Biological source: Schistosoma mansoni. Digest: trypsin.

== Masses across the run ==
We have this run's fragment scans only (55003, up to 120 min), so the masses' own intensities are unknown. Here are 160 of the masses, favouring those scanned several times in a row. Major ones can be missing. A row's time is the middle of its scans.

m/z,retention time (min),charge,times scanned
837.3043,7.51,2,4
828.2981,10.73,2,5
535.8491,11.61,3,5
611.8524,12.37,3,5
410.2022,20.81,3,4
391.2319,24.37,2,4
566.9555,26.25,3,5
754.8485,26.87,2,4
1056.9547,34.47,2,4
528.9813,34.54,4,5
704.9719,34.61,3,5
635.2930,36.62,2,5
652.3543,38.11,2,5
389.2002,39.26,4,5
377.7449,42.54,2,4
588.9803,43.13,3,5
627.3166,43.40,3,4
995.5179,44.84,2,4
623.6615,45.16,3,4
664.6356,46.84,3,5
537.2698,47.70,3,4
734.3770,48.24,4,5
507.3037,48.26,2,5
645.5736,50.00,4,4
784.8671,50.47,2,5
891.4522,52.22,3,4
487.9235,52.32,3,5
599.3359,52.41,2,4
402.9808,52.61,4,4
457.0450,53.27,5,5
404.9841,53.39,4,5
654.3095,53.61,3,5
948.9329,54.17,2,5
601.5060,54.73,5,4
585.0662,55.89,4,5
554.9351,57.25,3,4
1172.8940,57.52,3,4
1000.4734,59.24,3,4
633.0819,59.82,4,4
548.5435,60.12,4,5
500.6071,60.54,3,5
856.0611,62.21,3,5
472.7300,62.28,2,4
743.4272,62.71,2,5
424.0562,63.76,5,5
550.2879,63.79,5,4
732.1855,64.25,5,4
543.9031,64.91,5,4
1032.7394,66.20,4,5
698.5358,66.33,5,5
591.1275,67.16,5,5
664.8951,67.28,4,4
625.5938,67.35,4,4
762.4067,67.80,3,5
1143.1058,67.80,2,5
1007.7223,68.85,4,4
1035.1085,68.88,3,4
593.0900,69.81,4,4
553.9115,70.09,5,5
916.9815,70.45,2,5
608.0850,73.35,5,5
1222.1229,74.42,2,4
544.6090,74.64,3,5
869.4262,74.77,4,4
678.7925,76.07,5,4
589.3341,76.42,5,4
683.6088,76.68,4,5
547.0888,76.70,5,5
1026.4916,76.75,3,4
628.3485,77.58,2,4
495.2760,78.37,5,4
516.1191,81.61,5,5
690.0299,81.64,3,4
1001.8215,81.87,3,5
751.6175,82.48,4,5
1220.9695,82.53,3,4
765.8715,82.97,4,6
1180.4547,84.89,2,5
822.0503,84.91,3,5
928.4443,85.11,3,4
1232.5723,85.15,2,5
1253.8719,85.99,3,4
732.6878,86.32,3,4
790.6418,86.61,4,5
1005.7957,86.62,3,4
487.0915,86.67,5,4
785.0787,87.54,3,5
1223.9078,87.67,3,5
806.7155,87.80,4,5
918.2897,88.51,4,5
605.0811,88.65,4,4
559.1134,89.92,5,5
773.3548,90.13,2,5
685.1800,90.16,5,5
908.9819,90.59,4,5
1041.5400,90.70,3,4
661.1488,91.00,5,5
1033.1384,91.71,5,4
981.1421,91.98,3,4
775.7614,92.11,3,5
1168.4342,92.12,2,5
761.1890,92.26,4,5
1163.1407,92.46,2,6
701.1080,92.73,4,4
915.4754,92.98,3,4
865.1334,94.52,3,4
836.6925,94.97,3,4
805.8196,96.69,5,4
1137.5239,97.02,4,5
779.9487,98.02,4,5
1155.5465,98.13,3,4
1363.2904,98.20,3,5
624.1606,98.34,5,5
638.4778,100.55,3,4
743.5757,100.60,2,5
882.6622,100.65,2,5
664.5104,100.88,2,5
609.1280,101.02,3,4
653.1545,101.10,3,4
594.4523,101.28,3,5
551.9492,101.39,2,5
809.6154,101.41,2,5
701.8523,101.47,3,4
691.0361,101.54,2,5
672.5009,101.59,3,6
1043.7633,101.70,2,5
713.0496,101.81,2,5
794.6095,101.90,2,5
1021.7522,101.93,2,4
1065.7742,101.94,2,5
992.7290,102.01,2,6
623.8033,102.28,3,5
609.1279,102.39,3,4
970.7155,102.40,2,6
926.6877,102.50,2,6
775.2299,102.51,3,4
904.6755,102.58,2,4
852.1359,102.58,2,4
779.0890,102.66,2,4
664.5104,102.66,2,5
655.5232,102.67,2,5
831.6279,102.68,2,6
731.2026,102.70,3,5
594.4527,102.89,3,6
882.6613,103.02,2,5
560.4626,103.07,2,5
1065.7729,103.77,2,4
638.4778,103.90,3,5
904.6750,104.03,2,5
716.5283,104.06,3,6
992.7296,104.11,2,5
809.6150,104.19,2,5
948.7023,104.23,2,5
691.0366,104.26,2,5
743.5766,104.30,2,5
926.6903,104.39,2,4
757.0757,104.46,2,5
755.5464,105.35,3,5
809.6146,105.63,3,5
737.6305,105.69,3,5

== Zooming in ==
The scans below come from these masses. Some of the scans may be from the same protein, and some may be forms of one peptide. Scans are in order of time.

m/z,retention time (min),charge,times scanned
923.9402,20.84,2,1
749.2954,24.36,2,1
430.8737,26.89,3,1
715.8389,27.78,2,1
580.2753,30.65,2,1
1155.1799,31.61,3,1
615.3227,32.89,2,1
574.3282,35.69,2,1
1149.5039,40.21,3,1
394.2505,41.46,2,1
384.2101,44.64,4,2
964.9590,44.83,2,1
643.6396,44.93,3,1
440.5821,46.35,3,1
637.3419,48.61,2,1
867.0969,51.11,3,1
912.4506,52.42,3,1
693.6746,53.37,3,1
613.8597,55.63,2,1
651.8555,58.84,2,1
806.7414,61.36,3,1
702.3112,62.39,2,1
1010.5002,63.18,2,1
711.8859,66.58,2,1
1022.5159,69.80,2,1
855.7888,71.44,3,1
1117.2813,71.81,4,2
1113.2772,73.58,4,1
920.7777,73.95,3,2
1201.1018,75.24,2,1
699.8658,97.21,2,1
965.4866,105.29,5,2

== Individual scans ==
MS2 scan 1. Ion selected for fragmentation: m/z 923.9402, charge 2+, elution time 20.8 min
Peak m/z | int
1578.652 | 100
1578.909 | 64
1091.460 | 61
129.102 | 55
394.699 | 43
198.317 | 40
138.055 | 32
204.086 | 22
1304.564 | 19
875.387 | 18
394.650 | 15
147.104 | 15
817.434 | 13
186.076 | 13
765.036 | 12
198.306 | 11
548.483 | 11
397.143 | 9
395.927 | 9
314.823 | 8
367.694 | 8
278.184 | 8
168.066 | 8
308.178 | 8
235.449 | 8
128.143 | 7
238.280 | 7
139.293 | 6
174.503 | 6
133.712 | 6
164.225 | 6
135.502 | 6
Candidate sequences:
1. VKDSLNVSESTSNDHSK: 60%
Peak annotations: [(875.387, "y8+"), (1091.460, "y10+"), (1304.564, "y12+"), (129.102, "y1-H2O+")]

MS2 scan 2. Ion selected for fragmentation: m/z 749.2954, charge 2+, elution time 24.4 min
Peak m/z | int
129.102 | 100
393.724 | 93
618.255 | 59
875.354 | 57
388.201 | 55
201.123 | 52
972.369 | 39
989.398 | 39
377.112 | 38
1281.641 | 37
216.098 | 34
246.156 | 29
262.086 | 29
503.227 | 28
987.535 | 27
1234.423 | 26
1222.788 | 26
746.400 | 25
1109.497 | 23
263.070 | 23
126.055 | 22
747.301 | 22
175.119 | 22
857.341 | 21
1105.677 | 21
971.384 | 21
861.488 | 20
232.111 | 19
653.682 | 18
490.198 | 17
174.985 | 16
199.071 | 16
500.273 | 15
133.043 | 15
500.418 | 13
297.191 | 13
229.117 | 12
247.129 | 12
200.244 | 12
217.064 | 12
Candidate sequences:
1. KC(cam)VDDEQNM(ox)DLD: 99%
Peak annotations: [(247.129, "y2+"), (388.201, "b3+"), (503.227, "b4+"), (618.255, "b5+"), (747.301, "b6+"), (875.354, "b7+"), (989.398, "b8+"), (229.117, "y2-H2O+"), (857.341, "b7-H2O+"), (971.384, "b8-H2O+"), (972.369, "b8-NH3+"), (1234.423, "b10-NH3+"), (377.112, "int. NM(ox)D"), (490.198, "int. NM(ox)DL"), (133.043, "immonium C(cam)")]

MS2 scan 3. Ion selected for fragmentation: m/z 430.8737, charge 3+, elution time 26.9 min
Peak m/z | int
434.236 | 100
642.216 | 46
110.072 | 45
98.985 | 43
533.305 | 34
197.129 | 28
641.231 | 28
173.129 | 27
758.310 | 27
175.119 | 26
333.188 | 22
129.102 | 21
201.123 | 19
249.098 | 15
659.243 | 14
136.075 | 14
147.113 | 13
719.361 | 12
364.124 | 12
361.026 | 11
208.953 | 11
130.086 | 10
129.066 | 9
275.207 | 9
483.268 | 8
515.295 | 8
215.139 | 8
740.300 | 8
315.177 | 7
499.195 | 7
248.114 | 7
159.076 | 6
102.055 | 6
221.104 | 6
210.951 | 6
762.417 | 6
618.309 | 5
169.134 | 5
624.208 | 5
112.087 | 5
Candidate sequences:
1. QHDYDVVTGTR: 99%
Peak annotations: [(175.119, "y1+"), (333.188, "y3+"), (434.236, "y4+"), (533.305, "y5+"), (659.243, "b5+"), (758.310, "b6+"), (315.177, "y3-H2O+"), (515.295, "y5-H2O+"), (248.114, "b2-H2O+"), (249.098, "b2-NH3+"), (364.124, "b3-NH3+"), (641.231, "b5-H2O+"), (642.216, "b5-NH3+"), (740.300, "b6-H2O+"), (159.076, "int. TG"), (173.129, "int. VT-CO"), (201.123, "int. VT"), (110.072, "immonium H"), (112.087, "immonium R-NH3"), (136.075, "immonium Y")]

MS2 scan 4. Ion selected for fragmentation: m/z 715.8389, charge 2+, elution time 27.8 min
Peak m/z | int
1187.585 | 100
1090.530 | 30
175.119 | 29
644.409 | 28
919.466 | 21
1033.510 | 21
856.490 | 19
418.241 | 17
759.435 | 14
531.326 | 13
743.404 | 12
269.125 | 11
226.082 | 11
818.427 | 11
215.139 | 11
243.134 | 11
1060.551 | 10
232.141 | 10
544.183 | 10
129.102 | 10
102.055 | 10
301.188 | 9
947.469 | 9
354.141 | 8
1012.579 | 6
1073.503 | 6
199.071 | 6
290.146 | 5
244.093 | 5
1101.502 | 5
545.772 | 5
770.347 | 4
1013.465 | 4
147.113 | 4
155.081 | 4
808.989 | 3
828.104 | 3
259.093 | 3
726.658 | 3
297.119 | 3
Candidate sequences:
1. ENPGNC(cam)DLIKDR: 99%
Peak annotations: [(175.119, "y1+"), (290.146, "y2+"), (418.241, "y3+"), (531.326, "y4+"), (644.409, "y5+"), (759.435, "y6+"), (919.466, "y7+"), (1033.510, "y8+"), (1090.530, "y9+"), (545.772, "y9++"), (1187.585, "y10+"), (244.093, "b2+"), (1073.503, "y9-NH3+"), (226.082, "b2-H2O+"), (102.055, "a1+"), (155.081, "int. PG"), (269.125, "int. NPG"), (544.183, "int. PGNC(cam)D")]

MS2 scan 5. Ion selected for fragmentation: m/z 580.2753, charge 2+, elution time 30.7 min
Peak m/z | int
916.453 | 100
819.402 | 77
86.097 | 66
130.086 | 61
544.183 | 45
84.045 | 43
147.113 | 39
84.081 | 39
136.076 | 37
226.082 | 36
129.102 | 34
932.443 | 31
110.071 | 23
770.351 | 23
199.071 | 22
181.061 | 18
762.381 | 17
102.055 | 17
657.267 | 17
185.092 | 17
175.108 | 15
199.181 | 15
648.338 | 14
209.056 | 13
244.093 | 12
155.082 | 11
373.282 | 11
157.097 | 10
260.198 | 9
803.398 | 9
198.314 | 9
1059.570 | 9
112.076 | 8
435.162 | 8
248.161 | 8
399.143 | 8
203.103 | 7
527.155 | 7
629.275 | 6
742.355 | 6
Compared with scan 4, this peptide measures about 271.13 Da lighter. Shared peaks include scan 4's b2+. Shifted by that mass: that scan's y3+ to 147.113 (y1+ here), y4+ to 260.198 (y2+ here), y5+ to 373.282 (y3+ here), y7+ to 648.338 (y5+ here), y8+ to 762.381 (y6+ here).
Candidate sequences:
1. ENPGNC(cam)DLIK: 99%
Peak annotations: [(147.113, "y1+"), (260.198, "y2+"), (373.282, "y3+"), (648.338, "y5+"), (762.381, "y6+"), (819.402, "y7+"), (916.453, "y8+"), (244.093, "b2+"), (129.102, "y1-H2O+"), (130.086, "y1-NH3+"), (226.082, "b2-H2O+"), (102.055, "a1+"), (155.082, "int. PG"), (544.183, "int. PGNC(cam)D"), (657.267, "int. PGNC(cam)DL"), (84.045, "immonium E-H2O"), (84.081, "immonium K-NH3"), (86.097, "immonium L/I")]

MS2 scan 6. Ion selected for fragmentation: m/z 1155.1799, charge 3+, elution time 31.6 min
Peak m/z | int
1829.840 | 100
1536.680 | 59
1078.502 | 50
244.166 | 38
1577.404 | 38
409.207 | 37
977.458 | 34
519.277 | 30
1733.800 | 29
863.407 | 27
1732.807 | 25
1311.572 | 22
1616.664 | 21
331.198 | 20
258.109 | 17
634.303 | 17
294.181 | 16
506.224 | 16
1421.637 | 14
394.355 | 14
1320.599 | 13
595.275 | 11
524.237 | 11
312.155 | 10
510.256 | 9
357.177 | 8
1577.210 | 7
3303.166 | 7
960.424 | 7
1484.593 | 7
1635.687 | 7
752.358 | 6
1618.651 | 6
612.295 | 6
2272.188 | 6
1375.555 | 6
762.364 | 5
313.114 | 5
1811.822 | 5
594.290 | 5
Candidate sequences:
1. QEVTTASNEDTESQNPPVDTNQTNTQDSTSPK: 99%
Peak annotations: [(244.166, "y2+"), (331.198, "y3+"), (519.277, "y5+"), (634.303, "y6+"), (762.364, "y7+"), (863.407, "y8+"), (977.458, "y9+"), (1078.502, "y10+"), (1320.599, "y12+"), (1421.637, "y13+"), (1536.680, "y14+"), (1732.807, "y16+"), (1829.840, "y17+"), (258.109, "b2+"), (357.177, "b3+"), (960.424, "b9+"), (595.275, "y11-NH3++"), (1811.822, "y17-H2O+"), (612.295, "b6-H2O+"), (1375.555, "b13-NH3+"), (1616.664, "b15-H2O+"), (294.181, "int. PPV"), (312.155, "int. PVD"), (409.207, "int. PPVD"), (510.256, "int. PPVDT"), (1733.800, "y16+ isotope")]

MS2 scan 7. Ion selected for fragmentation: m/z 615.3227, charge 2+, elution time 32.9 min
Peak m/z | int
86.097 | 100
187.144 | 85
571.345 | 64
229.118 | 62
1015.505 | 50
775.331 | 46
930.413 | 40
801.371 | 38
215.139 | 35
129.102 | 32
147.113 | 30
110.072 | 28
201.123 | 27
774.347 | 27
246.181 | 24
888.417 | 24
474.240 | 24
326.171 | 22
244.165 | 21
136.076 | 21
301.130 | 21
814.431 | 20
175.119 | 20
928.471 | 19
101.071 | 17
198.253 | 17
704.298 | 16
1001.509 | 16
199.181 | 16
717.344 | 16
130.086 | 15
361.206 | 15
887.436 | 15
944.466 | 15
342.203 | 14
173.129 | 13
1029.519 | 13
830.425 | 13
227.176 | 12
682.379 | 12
Candidate sequences:
1. TLANLEESQPK: 98%
Peak annotations: [(147.113, "y1+"), (244.165, "y2+"), (717.344, "y6+"), (830.425, "y7+"), (944.466, "y8+"), (1015.505, "y9+"), (215.139, "b2+"), (129.102, "y1-H2O+"), (130.086, "y1-NH3+"), (187.144, "a2+"), (86.097, "immonium L/I"), (101.071, "immonium Q")]
Further peaks fit a co-eluting peptide: LSTNDQPIDVK, charge 2, m/z 615.32; its peaks: b2+ 201.123, y2+ 246.181, y3+ 361.206, y5+ 571.345, y7+ 814.431, y8+ 928.471, y9+ 1029.519

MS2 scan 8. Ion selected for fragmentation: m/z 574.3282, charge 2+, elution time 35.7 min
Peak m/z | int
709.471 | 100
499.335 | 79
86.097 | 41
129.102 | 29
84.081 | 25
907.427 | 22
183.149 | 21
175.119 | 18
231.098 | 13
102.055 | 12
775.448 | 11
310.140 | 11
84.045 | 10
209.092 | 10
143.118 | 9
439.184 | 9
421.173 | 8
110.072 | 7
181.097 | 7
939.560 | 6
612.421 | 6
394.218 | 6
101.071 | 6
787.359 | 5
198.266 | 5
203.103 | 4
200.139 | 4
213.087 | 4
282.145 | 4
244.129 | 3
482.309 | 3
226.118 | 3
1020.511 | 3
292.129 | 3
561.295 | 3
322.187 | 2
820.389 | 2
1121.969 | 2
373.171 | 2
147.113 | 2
Candidate sequences:
1. (pyro)-QPTEPIPVKR: 99%
Peak annotations: [(175.119, "y1+"), (499.335, "y4+"), (612.421, "y5+"), (709.471, "y6+"), (939.560, "y8+"), (209.092, "b2+"), (310.140, "b3+"), (439.184, "b4+"), (482.309, "y4-NH3+"), (292.129, "b3-H2O+"), (421.173, "b4-H2O+"), (84.045, "a1+"), (181.097, "a2+"), (282.145, "a3+"), (203.103, "int. TE-CO"), (213.087, "int. TE-H2O"), (231.098, "int. TE"), (84.081, "immonium K-NH3"), (86.097, "immonium L/I"), (101.071, "immonium Q"), (102.055, "immonium E")]

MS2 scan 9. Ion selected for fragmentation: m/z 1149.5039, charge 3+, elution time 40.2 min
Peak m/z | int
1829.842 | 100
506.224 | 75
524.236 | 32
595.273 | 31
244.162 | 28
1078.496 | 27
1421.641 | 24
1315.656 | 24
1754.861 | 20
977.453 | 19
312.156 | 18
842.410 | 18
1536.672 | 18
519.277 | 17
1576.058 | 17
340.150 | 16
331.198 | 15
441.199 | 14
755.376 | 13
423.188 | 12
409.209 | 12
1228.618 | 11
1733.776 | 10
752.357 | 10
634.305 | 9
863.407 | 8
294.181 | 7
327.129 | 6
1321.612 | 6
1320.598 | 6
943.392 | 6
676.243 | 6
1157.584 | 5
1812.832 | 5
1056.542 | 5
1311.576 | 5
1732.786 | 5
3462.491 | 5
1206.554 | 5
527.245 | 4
Relative to scan 6, this peptide measures about 17.03 Da lighter. Shared peaks include that scan's y8+, y9+, y10+, y12+, y13+, y14+, y16+ and y17+. Shifted by that mass: scan 6's b3+ to 340.150, b9+ to 943.392.
Candidate sequences:
1. (pyro)-QEVTTASNEDTESQNPPVDTNQTNTQDSTSPK: 99%
Peak annotations: [(244.162, "y2+"), (331.198, "y3+"), (519.277, "y5+"), (634.305, "y6+"), (863.407, "y8+"), (977.453, "y9+"), (1078.496, "y10+"), (1206.554, "y11+"), (1320.598, "y12+"), (1421.641, "y13+"), (1536.672, "y14+"), (1732.786, "y16+"), (1829.842, "y17+"), (340.150, "b3+"), (441.199, "b4+"), (943.392, "b9+"), (1812.832, "y17-NH3+"), (423.188, "b4-H2O+"), (524.236, "b5-H2O+"), (595.273, "b6-H2O+"), (312.156, "a3+"), (294.181, "int. PPV"), (409.209, "int. PPVD"), (527.245, "int. PVDTN"), (1321.612, "y12+ isotope"), (1733.776, "y16+ isotope")]

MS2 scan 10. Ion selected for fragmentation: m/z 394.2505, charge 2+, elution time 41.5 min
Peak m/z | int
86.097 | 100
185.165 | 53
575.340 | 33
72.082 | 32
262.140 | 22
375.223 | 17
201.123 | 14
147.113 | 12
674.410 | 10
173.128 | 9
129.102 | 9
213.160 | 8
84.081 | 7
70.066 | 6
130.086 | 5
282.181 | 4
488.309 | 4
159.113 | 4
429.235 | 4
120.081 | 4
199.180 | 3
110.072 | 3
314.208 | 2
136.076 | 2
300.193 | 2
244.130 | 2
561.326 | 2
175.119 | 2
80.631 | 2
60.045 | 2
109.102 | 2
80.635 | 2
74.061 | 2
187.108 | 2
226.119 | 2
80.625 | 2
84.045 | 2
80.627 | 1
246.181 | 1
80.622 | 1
Candidate sequences:
1. LVSLLDK: 99%
Peak annotations: [(147.113, "y1+"), (262.140, "y2+"), (375.223, "y3+"), (488.309, "y4+"), (575.340, "y5+"), (674.410, "y6+"), (213.160, "b2+"), (300.193, "b3+"), (129.102, "y1-H2O+"), (130.086, "y1-NH3+"), (244.130, "y2-H2O+"), (282.181, "b3-H2O+"), (185.165, "a2+"), (159.113, "int. VS-CO"), (173.128, "int. SL-CO"), (187.108, "int. VS"), (201.123, "int. SL"), (314.208, "int. SLL"), (429.235, "int. SLLD"), (60.045, "immonium S"), (72.082, "immonium V"), (84.081, "immonium K-NH3"), (86.097, "immonium L/I")]

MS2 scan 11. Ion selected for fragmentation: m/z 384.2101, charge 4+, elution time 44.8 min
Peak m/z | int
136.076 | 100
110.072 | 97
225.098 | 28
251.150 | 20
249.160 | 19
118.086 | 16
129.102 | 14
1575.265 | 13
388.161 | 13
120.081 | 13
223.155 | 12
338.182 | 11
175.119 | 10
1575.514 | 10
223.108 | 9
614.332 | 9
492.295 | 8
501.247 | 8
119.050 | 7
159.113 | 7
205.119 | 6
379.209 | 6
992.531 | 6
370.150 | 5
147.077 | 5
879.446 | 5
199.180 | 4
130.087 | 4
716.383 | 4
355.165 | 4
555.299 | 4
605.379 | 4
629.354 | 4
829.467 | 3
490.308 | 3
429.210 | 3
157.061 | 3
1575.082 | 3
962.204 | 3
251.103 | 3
Candidate sequences:
1. LYSHIIQHIHSSV: 99%
Peak annotations: [(118.086, "y1+"), (205.119, "y2+"), (429.210, "y4+"), (501.247, "b4+"), (614.332, "b5+"), (992.531, "b8+"), (249.160, "a2+"), (223.108, "int. YS-CO"), (223.155, "int. HI-CO"), (225.098, "int. SH"), (251.103, "int. YS"), (251.150, "int. HI"), (338.182, "int. SHI"), (370.150, "int. YSH-H2O"), (379.209, "int. IQH"), (388.161, "int. YSH"), (492.295, "int. HIIQ"), (110.072, "immonium H"), (136.076, "immonium Y")]

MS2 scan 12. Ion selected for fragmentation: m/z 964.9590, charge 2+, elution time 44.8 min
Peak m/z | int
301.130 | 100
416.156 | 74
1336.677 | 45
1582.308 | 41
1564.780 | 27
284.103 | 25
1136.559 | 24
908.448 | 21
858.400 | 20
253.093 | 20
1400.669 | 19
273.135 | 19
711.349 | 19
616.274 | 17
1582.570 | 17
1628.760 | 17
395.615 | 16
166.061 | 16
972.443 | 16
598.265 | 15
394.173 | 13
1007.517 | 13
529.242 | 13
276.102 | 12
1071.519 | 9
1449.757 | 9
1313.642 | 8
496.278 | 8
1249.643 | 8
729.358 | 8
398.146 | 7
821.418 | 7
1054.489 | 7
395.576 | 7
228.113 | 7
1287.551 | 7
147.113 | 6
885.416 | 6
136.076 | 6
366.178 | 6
Candidate sequences:
1. YHDLSIEVSNM(ox)QFTTK: 99%
Peak annotations: [(147.113, "y1+"), (496.278, "y4+"), (885.416, "y7+"), (972.443, "y8+"), (1071.519, "y9+"), (1313.642, "y11+"), (1400.669, "y12+"), (301.130, "b2+"), (416.156, "b3+"), (529.242, "b4+"), (616.274, "b5+"), (729.358, "b6+"), (858.400, "b7+"), (821.418, "y7-CH4SO+"), (908.448, "y8-CH4SO+"), (1007.517, "y9-CH4SO+"), (1054.489, "y9-NH3+"), (1136.559, "y10-CH4SO+"), (1249.643, "y11-CH4SO+"), (1336.677, "y12-CH4SO+"), (1449.757, "y13-CH4SO+"), (1564.780, "y14-CH4SO+"), (398.146, "b3-H2O+"), (598.265, "b5-H2O+"), (711.349, "b6-H2O+"), (273.135, "a2+"), (253.093, "int. HD"), (276.102, "int. M(ox)Q"), (366.178, "int. HDL"), (136.076, "immonium Y")]

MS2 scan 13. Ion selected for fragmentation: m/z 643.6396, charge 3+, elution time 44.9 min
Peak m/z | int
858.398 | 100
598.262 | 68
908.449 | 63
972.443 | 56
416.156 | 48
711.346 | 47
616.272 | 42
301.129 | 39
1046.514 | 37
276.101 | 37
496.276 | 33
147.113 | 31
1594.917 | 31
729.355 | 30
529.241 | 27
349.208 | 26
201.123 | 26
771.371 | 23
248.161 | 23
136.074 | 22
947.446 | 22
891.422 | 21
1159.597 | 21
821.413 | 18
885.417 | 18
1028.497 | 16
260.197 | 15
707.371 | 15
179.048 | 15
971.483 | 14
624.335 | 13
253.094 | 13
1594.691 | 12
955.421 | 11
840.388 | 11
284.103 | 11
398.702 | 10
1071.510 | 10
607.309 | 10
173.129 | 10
Same neutral mass as scan 12, at another charge and at about the same time. Recurring here: that scan's b5+, b6+, b7+, y1+, y4+, y7+, y8+ and y9+.
Candidate sequences:
1. YHDLSIEVSNM(ox)QFTTK: 99%
Peak annotations: [(147.113, "y1+"), (248.161, "y2+"), (349.208, "y3+"), (496.276, "y4+"), (624.335, "y5+"), (771.371, "y6+"), (885.417, "y7+"), (972.443, "y8+"), (1071.510, "y9+"), (301.129, "b2+"), (416.156, "b3+"), (529.241, "b4+"), (616.272, "b5+"), (729.355, "b6+"), (858.398, "b7+"), (607.309, "y5-NH3+"), (707.371, "y6-CH4SO+"), (821.413, "y7-CH4SO+"), (908.449, "y8-CH4SO+"), (955.421, "y8-NH3+"), (598.262, "b5-H2O+"), (711.346, "b6-H2O+"), (840.388, "b7-H2O+"), (173.129, "int. LS-CO"), (201.123, "int. LS"), (253.094, "int. HD"), (276.101, "int. M(ox)Q"), (136.074, "immonium Y")]

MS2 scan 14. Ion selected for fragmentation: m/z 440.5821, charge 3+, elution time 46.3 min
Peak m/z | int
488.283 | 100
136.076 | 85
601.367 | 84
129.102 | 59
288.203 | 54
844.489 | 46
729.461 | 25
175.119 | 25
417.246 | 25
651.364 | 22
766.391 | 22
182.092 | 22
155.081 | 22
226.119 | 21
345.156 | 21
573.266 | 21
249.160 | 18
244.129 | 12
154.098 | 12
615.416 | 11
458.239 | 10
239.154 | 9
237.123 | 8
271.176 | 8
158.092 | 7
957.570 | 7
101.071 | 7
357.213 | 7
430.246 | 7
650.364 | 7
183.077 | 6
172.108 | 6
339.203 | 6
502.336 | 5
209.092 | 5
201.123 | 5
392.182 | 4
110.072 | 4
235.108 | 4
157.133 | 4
Candidate sequences:
1. QAYIDKLAELR: 99%
Peak annotations: [(175.119, "y1+"), (288.203, "y2+"), (417.246, "y3+"), (488.283, "y4+"), (601.367, "y5+"), (729.461, "y6+"), (844.489, "y7+"), (957.570, "y8+"), (158.092, "y1-NH3+"), (271.176, "y2-NH3+"), (182.092, "b2-H2O+"), (183.077, "b2-NH3+"), (345.156, "b3-H2O+"), (458.239, "b4-H2O+"), (573.266, "b5-H2O+"), (101.071, "a1+"), (172.108, "a2+"), (235.108, "int. AY"), (244.129, "int. DK"), (357.213, "int. IDK"), (392.182, "int. YID"), (136.076, "immonium Y")]

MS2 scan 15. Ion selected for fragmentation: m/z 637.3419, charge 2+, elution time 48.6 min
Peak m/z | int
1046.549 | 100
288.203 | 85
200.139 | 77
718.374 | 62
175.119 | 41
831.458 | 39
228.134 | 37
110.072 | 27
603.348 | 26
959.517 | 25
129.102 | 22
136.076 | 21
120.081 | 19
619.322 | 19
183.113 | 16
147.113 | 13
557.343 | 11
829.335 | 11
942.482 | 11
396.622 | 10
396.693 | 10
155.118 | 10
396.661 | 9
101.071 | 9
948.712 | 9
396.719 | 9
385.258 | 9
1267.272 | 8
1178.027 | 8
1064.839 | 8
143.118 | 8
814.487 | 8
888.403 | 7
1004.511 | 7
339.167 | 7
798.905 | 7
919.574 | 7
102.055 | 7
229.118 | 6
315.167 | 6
Candidate sequences:
1. NLSQIDVTDIR: 99%
Peak annotations: [(175.119, "y1+"), (288.203, "y2+"), (603.348, "y5+"), (718.374, "y6+"), (831.458, "y7+"), (959.517, "y8+"), (1046.549, "y9+"), (228.134, "b2+"), (315.167, "b3+"), (942.482, "y8-NH3+"), (200.139, "a2+"), (229.118, "int. ID"), (101.071, "immonium Q")]

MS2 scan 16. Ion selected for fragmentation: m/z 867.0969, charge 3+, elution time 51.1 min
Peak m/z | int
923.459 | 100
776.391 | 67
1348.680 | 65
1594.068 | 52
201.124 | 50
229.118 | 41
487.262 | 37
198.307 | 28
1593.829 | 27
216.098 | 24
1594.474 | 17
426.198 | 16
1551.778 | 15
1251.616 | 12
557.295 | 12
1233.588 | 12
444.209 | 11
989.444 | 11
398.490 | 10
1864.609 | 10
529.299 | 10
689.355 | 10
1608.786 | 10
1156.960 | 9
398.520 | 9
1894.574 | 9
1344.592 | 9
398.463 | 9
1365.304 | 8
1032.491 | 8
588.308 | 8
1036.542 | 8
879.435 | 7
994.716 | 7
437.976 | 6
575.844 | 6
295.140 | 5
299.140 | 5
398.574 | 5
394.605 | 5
Candidate sequences:
1. DLSQIPSNHGTTPGGTLFSTTPGGTR: 90%
Peak annotations: [(487.262, "y5+"), (588.308, "y6+"), (689.355, "y7+"), (776.391, "y8+"), (923.459, "y9+"), (1036.542, "y10+"), (1348.680, "y14+"), (229.118, "b2+"), (444.209, "b4+"), (557.295, "b5+"), (426.198, "b4-H2O+"), (1233.588, "b12-H2O+"), (201.124, "a2+"), (529.299, "a5+"), (216.098, "int. SQ")]

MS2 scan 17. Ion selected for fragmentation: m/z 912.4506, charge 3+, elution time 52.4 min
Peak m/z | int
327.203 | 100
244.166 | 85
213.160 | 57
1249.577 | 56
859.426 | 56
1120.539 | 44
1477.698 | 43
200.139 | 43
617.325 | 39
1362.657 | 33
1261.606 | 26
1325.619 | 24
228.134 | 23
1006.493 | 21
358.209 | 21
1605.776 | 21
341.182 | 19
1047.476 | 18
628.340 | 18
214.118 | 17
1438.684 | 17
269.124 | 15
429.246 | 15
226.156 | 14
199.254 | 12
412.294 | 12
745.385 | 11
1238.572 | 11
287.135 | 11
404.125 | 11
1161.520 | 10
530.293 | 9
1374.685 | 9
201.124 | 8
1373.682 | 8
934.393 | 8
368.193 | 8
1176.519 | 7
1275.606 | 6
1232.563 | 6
Candidate sequences:
1. IVNINC(cam)ESSLKDIENFNQSTANPK: 99%
Peak annotations: [(244.166, "y2+"), (358.209, "y3+"), (429.246, "y4+"), (530.293, "y5+"), (617.325, "y6+"), (745.385, "y7+"), (859.426, "y8+"), (1006.493, "y9+"), (1120.539, "y10+"), (1249.577, "y11+"), (1362.657, "y12+"), (1477.698, "y13+"), (1605.776, "y14+"), (213.160, "b2+"), (327.203, "b3+"), (1373.682, "b12+"), (226.156, "y2-H2O+"), (341.182, "y3-NH3+"), (1232.563, "y11-NH3+"), (200.139, "int. NI-CO"), (201.124, "int. SL"), (214.118, "int. VN"), (228.134, "int. NI"), (269.124, "int. TAN-H2O"), (287.135, "int. TAN"), (404.125, "int. NC(cam)E"), (1374.685, "b12+ isotope")]

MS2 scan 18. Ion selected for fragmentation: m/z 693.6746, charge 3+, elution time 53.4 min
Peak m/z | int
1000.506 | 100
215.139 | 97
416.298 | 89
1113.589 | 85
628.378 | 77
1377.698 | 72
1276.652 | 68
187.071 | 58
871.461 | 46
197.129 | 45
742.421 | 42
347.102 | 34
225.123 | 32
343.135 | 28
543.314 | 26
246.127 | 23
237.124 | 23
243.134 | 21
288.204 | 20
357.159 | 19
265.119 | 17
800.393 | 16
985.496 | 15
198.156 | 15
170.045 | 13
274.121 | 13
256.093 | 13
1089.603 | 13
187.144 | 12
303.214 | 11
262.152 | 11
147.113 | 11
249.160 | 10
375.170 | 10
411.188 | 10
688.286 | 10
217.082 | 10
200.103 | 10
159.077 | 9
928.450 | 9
Candidate sequences:
1. ELGEC(cam)LTYLEENPDIRK: 99%
Peak annotations: [(147.113, "y1+"), (303.214, "y2+"), (416.298, "y3+"), (628.378, "y5+"), (742.421, "y6+"), (871.461, "y7+"), (1000.506, "y8+"), (1113.589, "y9+"), (1276.652, "y10+"), (1377.698, "y11+"), (243.134, "b2+"), (225.123, "b2-H2O+"), (411.188, "b4-H2O+"), (215.139, "a2+"), (159.077, "int. GE-CO"), (187.071, "int. GE"), (237.124, "int. TY-CO"), (246.127, "int. C(cam)L-CO"), (265.119, "int. TY"), (274.121, "int. C(cam)L"), (347.102, "int. GEC(cam)"), (357.159, "int. C(cam)LT-H2O"), (375.170, "int. C(cam)LT")]

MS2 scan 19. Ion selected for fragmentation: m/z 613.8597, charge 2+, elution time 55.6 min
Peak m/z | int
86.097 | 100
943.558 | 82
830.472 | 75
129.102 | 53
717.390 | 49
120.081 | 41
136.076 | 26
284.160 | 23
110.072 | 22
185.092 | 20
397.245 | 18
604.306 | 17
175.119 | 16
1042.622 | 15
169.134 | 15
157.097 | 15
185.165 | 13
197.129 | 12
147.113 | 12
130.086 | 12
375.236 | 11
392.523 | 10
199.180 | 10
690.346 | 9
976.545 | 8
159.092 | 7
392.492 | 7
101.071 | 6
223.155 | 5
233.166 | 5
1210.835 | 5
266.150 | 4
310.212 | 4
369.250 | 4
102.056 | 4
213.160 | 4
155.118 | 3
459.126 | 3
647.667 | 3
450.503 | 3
Candidate sequences:
1. SPVLLLNDSLR: 99%
Peak annotations: [(175.119, "y1+"), (375.236, "y3+"), (604.306, "y5+"), (717.390, "y6+"), (830.472, "y7+"), (943.558, "y8+"), (1042.622, "y9+"), (185.092, "b2+"), (284.160, "b3+"), (397.245, "b4+"), (266.150, "b3-H2O+"), (157.097, "a2+"), (369.250, "a4+"), (169.134, "int. PV-CO"), (185.165, "int. VL-CO"), (197.129, "int. PV"), (213.160, "int. VL"), (310.212, "int. PVL"), (86.097, "immonium L/I")]

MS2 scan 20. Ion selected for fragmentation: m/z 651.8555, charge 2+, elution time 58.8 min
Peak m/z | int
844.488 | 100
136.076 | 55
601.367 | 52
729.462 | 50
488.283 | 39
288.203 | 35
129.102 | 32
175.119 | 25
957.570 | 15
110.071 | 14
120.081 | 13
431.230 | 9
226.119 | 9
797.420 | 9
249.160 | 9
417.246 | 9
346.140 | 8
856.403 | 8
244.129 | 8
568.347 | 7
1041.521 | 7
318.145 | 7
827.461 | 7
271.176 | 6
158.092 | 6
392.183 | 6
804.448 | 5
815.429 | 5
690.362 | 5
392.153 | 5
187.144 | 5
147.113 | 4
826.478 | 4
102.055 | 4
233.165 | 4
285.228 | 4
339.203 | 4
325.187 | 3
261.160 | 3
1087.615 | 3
Compared with scan 14, this peptide measures about 17.03 Da lighter. The peaks in common include scan 14's y1+, y2+, y3+, y4+, y5+, y6+, y7+ and y8+.
Candidate sequences:
1. (pyro)-QAYIDKLAELR: 99%
Peak annotations: [(175.119, "y1+"), (288.203, "y2+"), (417.246, "y3+"), (488.283, "y4+"), (601.367, "y5+"), (729.462, "y6+"), (844.488, "y7+"), (957.570, "y8+"), (346.140, "b3+"), (815.429, "b7+"), (158.092, "y1-NH3+"), (271.176, "y2-NH3+"), (826.478, "y7-H2O+"), (827.461, "y7-NH3+"), (797.420, "b7-H2O+"), (318.145, "a3+"), (244.129, "int. DK"), (392.183, "int. YID"), (102.055, "immonium E"), (136.076, "immonium Y")]

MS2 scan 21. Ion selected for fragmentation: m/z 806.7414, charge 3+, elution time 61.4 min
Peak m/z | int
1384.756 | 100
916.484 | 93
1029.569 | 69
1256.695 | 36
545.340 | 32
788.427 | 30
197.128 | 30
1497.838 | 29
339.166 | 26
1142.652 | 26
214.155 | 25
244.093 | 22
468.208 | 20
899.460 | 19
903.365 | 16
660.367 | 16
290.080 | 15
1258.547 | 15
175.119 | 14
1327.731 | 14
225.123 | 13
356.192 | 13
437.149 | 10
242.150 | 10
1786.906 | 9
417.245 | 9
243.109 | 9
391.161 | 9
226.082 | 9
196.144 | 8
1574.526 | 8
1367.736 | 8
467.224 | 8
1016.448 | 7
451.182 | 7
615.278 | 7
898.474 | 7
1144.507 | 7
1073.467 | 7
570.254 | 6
Candidate sequences:
1. QLNEFC(cam)EIGANLIQQDKLER: 99%
Peak annotations: [(175.119, "y1+"), (417.245, "y3+"), (545.340, "y4+"), (660.367, "y5+"), (788.427, "y6+"), (916.484, "y7+"), (1029.569, "y8+"), (1142.652, "y9+"), (1256.695, "y10+"), (1327.731, "y11+"), (1384.756, "y12+"), (1497.838, "y13+"), (1786.906, "y15+"), (242.150, "b2+"), (356.192, "b3+"), (898.474, "y7-H2O+"), (899.460, "y7-NH3+"), (1367.736, "y12-NH3+"), (225.123, "b2-NH3+"), (339.166, "b3-NH3+"), (467.224, "b4-H2O+"), (468.208, "b4-NH3+"), (615.278, "b5-NH3+"), (903.365, "b7-H2O+"), (1016.448, "b8-H2O+"), (1073.467, "b9-H2O+"), (1144.507, "b10-H2O+"), (1258.547, "b11-H2O+"), (214.155, "a2+"), (226.082, "int. NE-H2O"), (243.109, "int. GAN"), (244.093, "int. NE"), (290.080, "int. C(cam)E"), (391.161, "int. NEF"), (437.149, "int. EFC(cam)")]

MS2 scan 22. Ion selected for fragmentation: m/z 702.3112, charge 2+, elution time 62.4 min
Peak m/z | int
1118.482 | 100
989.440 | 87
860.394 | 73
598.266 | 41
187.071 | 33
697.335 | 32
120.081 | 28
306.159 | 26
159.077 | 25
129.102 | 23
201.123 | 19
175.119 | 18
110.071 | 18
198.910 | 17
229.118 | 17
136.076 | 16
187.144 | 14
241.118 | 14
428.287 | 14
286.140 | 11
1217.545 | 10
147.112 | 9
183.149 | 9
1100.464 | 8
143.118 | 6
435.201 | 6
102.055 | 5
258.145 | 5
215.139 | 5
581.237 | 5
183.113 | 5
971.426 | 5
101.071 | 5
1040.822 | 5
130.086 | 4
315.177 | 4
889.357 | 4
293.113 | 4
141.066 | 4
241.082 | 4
Candidate sequences:
1. N(deam)AVEEYVYEMR: 98%
Peak annotations: [(175.119, "y1+"), (306.159, "y2+"), (435.201, "y3+"), (598.266, "y4+"), (697.335, "y5+"), (860.394, "y6+"), (989.440, "y7+"), (1118.482, "y8+"), (1217.545, "y9+"), (187.071, "b2+"), (286.140, "b3+"), (581.237, "y4-NH3+"), (971.426, "y7-H2O+"), (1100.464, "y8-H2O+"), (159.077, "a2+"), (258.145, "a3+"), (201.123, "int. VE-CO"), (229.118, "int. VE"), (293.113, "int. EY"), (102.055, "immonium E"), (136.076, "immonium Y")]

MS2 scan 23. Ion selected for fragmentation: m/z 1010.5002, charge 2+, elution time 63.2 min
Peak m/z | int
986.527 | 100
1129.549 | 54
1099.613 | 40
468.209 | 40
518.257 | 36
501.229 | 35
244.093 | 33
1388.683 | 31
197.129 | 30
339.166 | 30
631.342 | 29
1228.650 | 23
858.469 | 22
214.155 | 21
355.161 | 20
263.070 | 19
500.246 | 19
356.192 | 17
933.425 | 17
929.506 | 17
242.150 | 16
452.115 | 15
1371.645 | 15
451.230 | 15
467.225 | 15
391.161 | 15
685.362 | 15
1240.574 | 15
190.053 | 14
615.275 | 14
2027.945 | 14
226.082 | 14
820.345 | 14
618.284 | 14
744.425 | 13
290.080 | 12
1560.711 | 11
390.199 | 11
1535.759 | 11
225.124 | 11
Compared with scan 21, this peptide measures about 398.22 Da lighter. The peaks in common include scan 21's b2+ and b3+. Moved by the same mass: that scan's y7+ to 518.257 (y4+ here), y8+ to 631.342 (y5+ here), y9+ to 744.425 (y6+ here), y10+ to 858.469 (y7+ here), y11+ to 929.506 (y8+ here).
Candidate sequences:
1. QLNEFC(cam)EIGANLIQQDK: 90%
Peak annotations: [(390.199, "y3+"), (518.257, "y4+"), (631.342, "y5+"), (744.425, "y6+"), (858.469, "y7+"), (929.506, "y8+"), (986.527, "y9+"), (1099.613, "y10+"), (1228.650, "y11+"), (1388.683, "y12+"), (1535.759, "y13+"), (242.150, "b2+"), (356.192, "b3+"), (500.246, "y4-H2O+"), (501.229, "y4-NH3+"), (225.124, "b2-NH3+"), (339.166, "b3-NH3+"), (467.225, "b4-H2O+"), (468.209, "b4-NH3+"), (615.275, "b5-NH3+"), (1371.645, "b12-H2O+"), (214.155, "a2+"), (226.082, "int. NE-H2O"), (244.093, "int. NE"), (290.080, "int. C(cam)E"), (391.161, "int. NEF")]

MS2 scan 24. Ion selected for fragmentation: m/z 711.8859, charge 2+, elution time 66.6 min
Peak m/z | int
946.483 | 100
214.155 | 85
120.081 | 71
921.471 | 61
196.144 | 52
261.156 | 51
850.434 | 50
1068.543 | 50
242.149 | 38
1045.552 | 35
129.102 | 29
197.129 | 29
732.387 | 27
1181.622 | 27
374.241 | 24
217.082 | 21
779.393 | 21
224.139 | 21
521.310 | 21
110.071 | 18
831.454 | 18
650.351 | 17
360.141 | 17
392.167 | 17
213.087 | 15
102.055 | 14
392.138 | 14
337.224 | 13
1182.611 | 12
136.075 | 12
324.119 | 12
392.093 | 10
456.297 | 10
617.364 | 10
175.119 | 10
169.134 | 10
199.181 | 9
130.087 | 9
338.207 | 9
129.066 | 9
Candidate sequences:
1. QIIFAAEEFIGGK: 99%
Peak annotations: [(261.156, "y3+"), (374.241, "y4+"), (521.310, "y5+"), (650.351, "y6+"), (779.393, "y7+"), (850.434, "y8+"), (921.471, "y9+"), (1068.543, "y10+"), (1181.622, "y11+"), (242.149, "b2+"), (129.102, "y1-H2O+"), (130.087, "y1-NH3+"), (224.139, "b2-H2O+"), (337.224, "b3-H2O+"), (338.207, "b3-NH3+"), (214.155, "a2+"), (102.055, "immonium E"), (120.081, "immonium F")]

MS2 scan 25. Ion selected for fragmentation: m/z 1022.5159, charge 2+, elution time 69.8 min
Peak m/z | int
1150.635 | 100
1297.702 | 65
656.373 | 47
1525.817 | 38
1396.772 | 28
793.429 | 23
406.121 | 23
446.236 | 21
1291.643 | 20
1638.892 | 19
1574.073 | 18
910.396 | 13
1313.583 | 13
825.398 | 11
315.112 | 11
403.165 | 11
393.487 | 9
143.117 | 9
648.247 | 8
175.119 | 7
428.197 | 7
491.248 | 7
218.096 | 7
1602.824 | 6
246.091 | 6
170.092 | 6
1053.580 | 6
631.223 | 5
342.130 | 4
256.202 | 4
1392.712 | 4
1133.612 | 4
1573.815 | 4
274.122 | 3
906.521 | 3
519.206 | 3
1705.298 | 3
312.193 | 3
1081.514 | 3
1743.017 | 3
Candidate sequences:
1. NMC(cam)IEVFPFLHPIPSSR: 99%
Peak annotations: [(175.119, "y1+"), (446.236, "y4+"), (656.373, "y6+"), (793.429, "y7+"), (906.521, "y8+"), (1053.580, "y9+"), (1150.635, "y10+"), (1297.702, "y11+"), (1396.772, "y12+"), (1525.817, "y13+"), (1638.892, "y14+"), (246.091, "b2+"), (406.121, "b3+"), (519.206, "b4+"), (648.247, "b5+"), (1133.612, "y10-NH3+"), (631.223, "b5-NH3+"), (218.096, "a2+"), (274.122, "int. C(cam)I"), (403.165, "int. C(cam)IE")]

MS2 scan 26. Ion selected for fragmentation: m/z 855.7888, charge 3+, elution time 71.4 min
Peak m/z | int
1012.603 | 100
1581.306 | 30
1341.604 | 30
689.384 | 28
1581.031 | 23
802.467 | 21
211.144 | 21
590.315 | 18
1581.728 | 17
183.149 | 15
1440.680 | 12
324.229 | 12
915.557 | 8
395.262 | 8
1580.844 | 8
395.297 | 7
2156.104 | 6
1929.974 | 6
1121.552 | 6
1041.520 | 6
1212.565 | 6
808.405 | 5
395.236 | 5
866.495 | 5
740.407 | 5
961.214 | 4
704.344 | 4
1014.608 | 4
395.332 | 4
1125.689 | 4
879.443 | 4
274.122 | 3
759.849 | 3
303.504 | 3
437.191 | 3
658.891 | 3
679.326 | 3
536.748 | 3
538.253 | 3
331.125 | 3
Candidate sequences:
1. LGVFSVHNADDGEVLPLIVSDQLK: 90%
Peak annotations: [(590.315, "y5+"), (689.384, "y6+"), (802.467, "y7+"), (915.557, "y8+"), (1012.603, "y9+"), (1125.689, "y10+"), (740.407, "b7+"), (1212.565, "b12+"), (1341.604, "b13+"), (1440.680, "b14+"), (183.149, "int. LP-CO"), (211.144, "int. LP"), (324.229, "int. LPL"), (331.125, "int. SDQ")]

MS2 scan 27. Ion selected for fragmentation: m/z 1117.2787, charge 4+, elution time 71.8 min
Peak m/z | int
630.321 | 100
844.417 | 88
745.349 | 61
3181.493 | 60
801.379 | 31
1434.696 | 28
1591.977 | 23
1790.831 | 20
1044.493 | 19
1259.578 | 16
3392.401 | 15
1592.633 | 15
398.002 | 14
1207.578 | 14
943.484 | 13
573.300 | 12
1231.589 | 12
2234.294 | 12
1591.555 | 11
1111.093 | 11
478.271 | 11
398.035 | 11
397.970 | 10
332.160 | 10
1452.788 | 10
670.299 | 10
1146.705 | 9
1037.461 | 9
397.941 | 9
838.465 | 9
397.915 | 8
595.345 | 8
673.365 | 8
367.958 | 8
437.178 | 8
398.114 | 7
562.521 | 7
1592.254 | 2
Candidate sequences:
1. M(ox)NTHGIFNISQAQLVEEYEKEVEVSVSEDNSVVDGPQNSK: 60%
Peak annotations: [(573.300, "y5+"), (630.321, "y6+"), (745.349, "y7+"), (844.417, "y8+"), (943.484, "y9+"), (670.299, "b6+"), (1044.493, "b9+"), (1259.578, "b11+"), (1231.589, "a11+")]

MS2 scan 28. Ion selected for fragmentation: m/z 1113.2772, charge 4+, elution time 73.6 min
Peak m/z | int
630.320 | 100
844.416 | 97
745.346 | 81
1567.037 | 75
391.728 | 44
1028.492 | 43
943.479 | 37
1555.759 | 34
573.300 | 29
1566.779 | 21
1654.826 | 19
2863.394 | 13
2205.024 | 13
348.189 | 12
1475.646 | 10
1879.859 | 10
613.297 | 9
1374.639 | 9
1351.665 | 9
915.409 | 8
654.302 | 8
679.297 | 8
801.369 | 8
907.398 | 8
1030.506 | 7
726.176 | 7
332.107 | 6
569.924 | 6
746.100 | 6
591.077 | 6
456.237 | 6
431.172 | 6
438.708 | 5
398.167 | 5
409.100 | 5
Candidate sequences:
1. MNTHGIFNISQAQLVEEYEKEVEVSVSEDNSVVDGPQNSK: 90%
Peak annotations: [(348.189, "y3+"), (573.300, "y5+"), (630.320, "y6+"), (745.346, "y7+"), (844.416, "y8+"), (943.479, "y9+"), (1030.506, "y10+"), (1475.646, "y14+"), (654.302, "b6+"), (801.369, "b7+"), (915.409, "b8+"), (1028.492, "b9+"), (1555.759, "b14+"), (1654.826, "b15+"), (2205.024, "b19+"), (613.297, "y6-NH3+"), (332.107, "int. SED"), (398.167, "int. DGPQ")]

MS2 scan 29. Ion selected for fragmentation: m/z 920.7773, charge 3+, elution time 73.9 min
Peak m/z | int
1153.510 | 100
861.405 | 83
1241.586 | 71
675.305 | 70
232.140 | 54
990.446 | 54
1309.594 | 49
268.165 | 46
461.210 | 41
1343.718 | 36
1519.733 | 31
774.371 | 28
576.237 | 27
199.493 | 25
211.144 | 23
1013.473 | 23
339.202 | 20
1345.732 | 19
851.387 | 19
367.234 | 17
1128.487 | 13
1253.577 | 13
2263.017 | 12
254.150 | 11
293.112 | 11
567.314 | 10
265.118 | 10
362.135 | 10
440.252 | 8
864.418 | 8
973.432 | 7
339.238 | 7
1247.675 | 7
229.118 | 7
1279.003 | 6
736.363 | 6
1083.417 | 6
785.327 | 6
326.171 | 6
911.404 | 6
Candidate sequences:
1. LDPLQTC(cam)GENLPIGVYESVVDNDGR: 99%
Peak annotations: [(232.140, "y2+"), (461.210, "y4+"), (576.237, "y5+"), (675.305, "y6+"), (774.371, "y7+"), (861.405, "y8+"), (990.446, "y9+"), (1153.510, "y10+"), (1309.594, "y12+"), (1519.733, "y14+"), (229.118, "b2+"), (326.171, "b3+"), (567.314, "b5+"), (1241.586, "b11+"), (211.144, "int. PL"), (265.118, "int. YE-CO"), (268.165, "int. PIG"), (293.112, "int. YE"), (339.202, "int. PLQ"), (367.234, "int. PIGV"), (440.252, "int. PLQT")]

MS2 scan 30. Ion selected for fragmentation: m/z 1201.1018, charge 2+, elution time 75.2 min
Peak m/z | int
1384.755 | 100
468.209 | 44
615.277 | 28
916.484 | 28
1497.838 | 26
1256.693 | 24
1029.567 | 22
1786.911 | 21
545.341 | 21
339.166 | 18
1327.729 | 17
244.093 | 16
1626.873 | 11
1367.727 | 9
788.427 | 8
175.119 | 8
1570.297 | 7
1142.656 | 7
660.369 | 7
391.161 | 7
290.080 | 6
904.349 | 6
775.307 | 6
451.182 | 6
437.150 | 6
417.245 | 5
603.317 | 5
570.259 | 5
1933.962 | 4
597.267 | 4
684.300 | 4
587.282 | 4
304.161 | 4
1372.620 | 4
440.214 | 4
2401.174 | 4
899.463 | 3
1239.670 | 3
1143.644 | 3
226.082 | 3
Relative to scan 21, the neutral mass is about 17.01 Da lighter. Shared peaks include that scan's y7+, y8+, y9+, y10+, y11+, y12+, y13+ and y15+.
Candidate sequences:
1. (pyro)-QLNEFC(cam)EIGANLIQQDKLER: 90%
Peak annotations: [(175.119, "y1+"), (304.161, "y2+"), (417.245, "y3+"), (545.341, "y4+"), (660.369, "y5+"), (788.427, "y6+"), (916.484, "y7+"), (1029.567, "y8+"), (1142.656, "y9+"), (1256.693, "y10+"), (1327.729, "y11+"), (1384.755, "y12+"), (1497.838, "y13+"), (1626.873, "y14+"), (1786.911, "y15+"), (339.166, "b3+"), (468.209, "b4+"), (615.277, "b5+"), (775.307, "b6+"), (904.349, "b7+"), (1372.620, "b12+"), (899.463, "y7-NH3+"), (1239.670, "y10-NH3+"), (1367.727, "y12-NH3+"), (451.182, "b4-NH3+"), (597.267, "b5-H2O+"), (440.214, "a4+"), (587.282, "a5+"), (2401.174, "prec+"), (226.082, "int. NE-H2O"), (244.093, "int. NE"), (290.080, "int. C(cam)E"), (391.161, "int. NEF"), (437.150, "int. EFC(cam)")]

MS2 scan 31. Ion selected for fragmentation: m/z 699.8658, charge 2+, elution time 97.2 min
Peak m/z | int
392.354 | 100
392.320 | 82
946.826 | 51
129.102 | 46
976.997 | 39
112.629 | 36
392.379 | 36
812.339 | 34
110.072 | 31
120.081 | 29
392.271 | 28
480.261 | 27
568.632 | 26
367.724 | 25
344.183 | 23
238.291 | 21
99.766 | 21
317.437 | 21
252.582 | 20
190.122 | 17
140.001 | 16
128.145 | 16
Candidate sequences: none found

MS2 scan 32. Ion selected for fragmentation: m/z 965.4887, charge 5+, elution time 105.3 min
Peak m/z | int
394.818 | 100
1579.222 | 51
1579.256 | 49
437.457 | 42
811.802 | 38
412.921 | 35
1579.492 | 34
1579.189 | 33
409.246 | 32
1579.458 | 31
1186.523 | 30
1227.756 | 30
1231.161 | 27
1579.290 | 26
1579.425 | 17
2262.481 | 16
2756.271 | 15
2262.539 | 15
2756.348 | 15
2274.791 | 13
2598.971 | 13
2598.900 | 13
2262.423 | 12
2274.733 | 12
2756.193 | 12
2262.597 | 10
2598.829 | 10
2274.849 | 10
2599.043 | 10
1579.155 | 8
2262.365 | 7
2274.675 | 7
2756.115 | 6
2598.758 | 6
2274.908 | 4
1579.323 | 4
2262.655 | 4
Candidate sequences: not identified

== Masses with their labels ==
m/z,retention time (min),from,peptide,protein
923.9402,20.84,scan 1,VKDSLNVSESTSNDHSK (uncertain),"Putative eukaryotic translation initiation factor 4e-binding protein (G4VLC5), if the peptide is right"
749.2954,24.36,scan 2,KC(cam)VDDEQNM(ox)DLD,"Heat shock protein 70 (Hsp70)-4, putative (C4QFX9)"
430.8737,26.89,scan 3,QHDYDVVTGTR,DPM
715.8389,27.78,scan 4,ENPGNC(cam)DLIKDR,Glycos_transf_1 domain-containing protein (A0A5K4F0U1)
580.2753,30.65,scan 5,ENPGNC(cam)DLIK,Glycos_transf_1 domain-containing protein (A0A5K4F0U1)
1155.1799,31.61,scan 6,QEVTTASNEDTESQNPPVDTNQTNTQDSTSPK,"Heat shock protein 70 (Hsp70)-4, putative (C4QFX9)"
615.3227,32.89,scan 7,TLANLEESQPK,1-phosphatidylinositol 4-kinase (A0A5K4ER66)
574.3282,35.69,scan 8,(pyro)-QPTEPIPVKR,Putative eukaryotic translation initiation factor 4e-binding protein (G4VLC5)
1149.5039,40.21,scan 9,(pyro)-QEVTTASNEDTESQNPPVDTNQTNTQDSTSPK,"Heat shock protein 70 (Hsp70)-4, putative (C4QFX9)"
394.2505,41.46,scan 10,LVSLLDK,Glycos_transf_1 domain-containing protein (A0A5K4F0U1)
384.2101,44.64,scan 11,LYSHIIQHIHSSV,Glycos_transf_1 domain-containing protein (A0A5K4F0U1)
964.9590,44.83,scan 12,YHDLSIEVSNM(ox)QFTTK,"Heat shock protein 70 (Hsp70)-4, putative (C4QFX9)"
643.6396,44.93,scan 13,YHDLSIEVSNM(ox)QFTTK,"Heat shock protein 70 (Hsp70)-4, putative (C4QFX9)"
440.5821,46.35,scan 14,QAYIDKLAELR,"Heat shock protein 70 (Hsp70)-4, putative (C4QFX9)"
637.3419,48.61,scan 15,NLSQIDVTDIR,1-phosphatidylinositol 4-kinase (A0A5K4ER66)
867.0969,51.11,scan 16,DLSQIPSNHGTTPGGTLFSTTPGGTR,Putative eukaryotic translation initiation factor 4e-binding protein (G4VLC5)
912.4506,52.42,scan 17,IVNINC(cam)ESSLKDIENFNQSTANPK,Glycos_transf_1 domain-containing protein (A0A5K4F0U1)
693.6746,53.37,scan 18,ELGEC(cam)LTYLEENPDIRK,Glycos_transf_1 domain-containing protein (A0A5K4F0U1)
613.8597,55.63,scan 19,SPVLLLNDSLR,1-phosphatidylinositol 4-kinase (A0A5K4ER66)
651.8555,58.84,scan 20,(pyro)-QAYIDKLAELR,"Heat shock protein 70 (Hsp70)-4, putative (C4QFX9)"
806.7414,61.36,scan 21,QLNEFC(cam)EIGANLIQQDKLER,"Heat shock protein 70 (Hsp70)-4, putative (C4QFX9)"
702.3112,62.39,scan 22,N(deam)AVEEYVYEMR,"Heat shock protein 70 (Hsp70)-4, putative (C4QFX9)"
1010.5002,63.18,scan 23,QLNEFC(cam)EIGANLIQQDK,"Heat shock protein 70 (Hsp70)-4, putative (C4QFX9)"
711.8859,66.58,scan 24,QIIFAAEEFIGGK,Glycos_transf_1 domain-containing protein (A0A5K4F0U1)
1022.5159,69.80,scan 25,NMC(cam)IEVFPFLHPIPSSR,"Heat shock protein 70 (Hsp70)-4, putative (C4QFX9)"
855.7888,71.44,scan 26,LGVFSVHNADDGEVLPLIVSDQLK,1-phosphatidylinositol 4-kinase (A0A5K4ER66)
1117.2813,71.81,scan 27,M(ox)NTHGIFNISQAQLVEEYEKEVEVSVSEDNSVVDGPQNSK (uncertain),"Heat shock protein 70 (Hsp70)-4, putative (C4QFX9), if the peptide is right"
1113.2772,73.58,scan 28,MNTHGIFNISQAQLVEEYEKEVEVSVSEDNSVVDGPQNSK,"Heat shock protein 70 (Hsp70)-4, putative (C4QFX9)"
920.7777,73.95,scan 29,LDPLQTC(cam)GENLPIGVYESVVDNDGR,COP9 signalosome complex subunit 6 (G4V7G0)
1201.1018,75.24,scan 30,(pyro)-QLNEFC(cam)EIGANLIQQDKLER,"Heat shock protein 70 (Hsp70)-4, putative (C4QFX9)"
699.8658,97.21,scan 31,not assigned,-
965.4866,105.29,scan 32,not assigned,-

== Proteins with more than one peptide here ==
- Scans 2, 6, 9, 12, 13, 14, 20, 21, 22, 23, 25, 28 and 30: 9 peptides of Heat shock protein 70 (Hsp70)-4, putative (C4QFX9). These scans cover residues 433-449, 502-573, 586-621, 628-638, 678-688 and 836-847 of its 847 residues. Scan 27 may belong here too.
- Scans 4, 5, 10, 11, 17, 18 and 24: 7 peptides of Glycos_transf_1 domain-containing protein (A0A5K4F0U1). These scans cover residues 37-60, 73-79, 293-304, 315-344 and 354-366 of its 366 residues.
- Scans 7, 15, 19 and 26: 4 peptides of 1-phosphatidylinositol 4-kinase (A0A5K4ER66). These scans cover residues 1174-1184, 1197-1207, 1528-1538 and 1827-1850 of its 2986 residues.
- Scans 8 and 16: 2 peptides of Putative eukaryotic translation initiation factor 4e-binding protein (G4VLC5). These scans cover residues 4-13 and 18-43 of its 121 residues. Scan 1 may belong here too.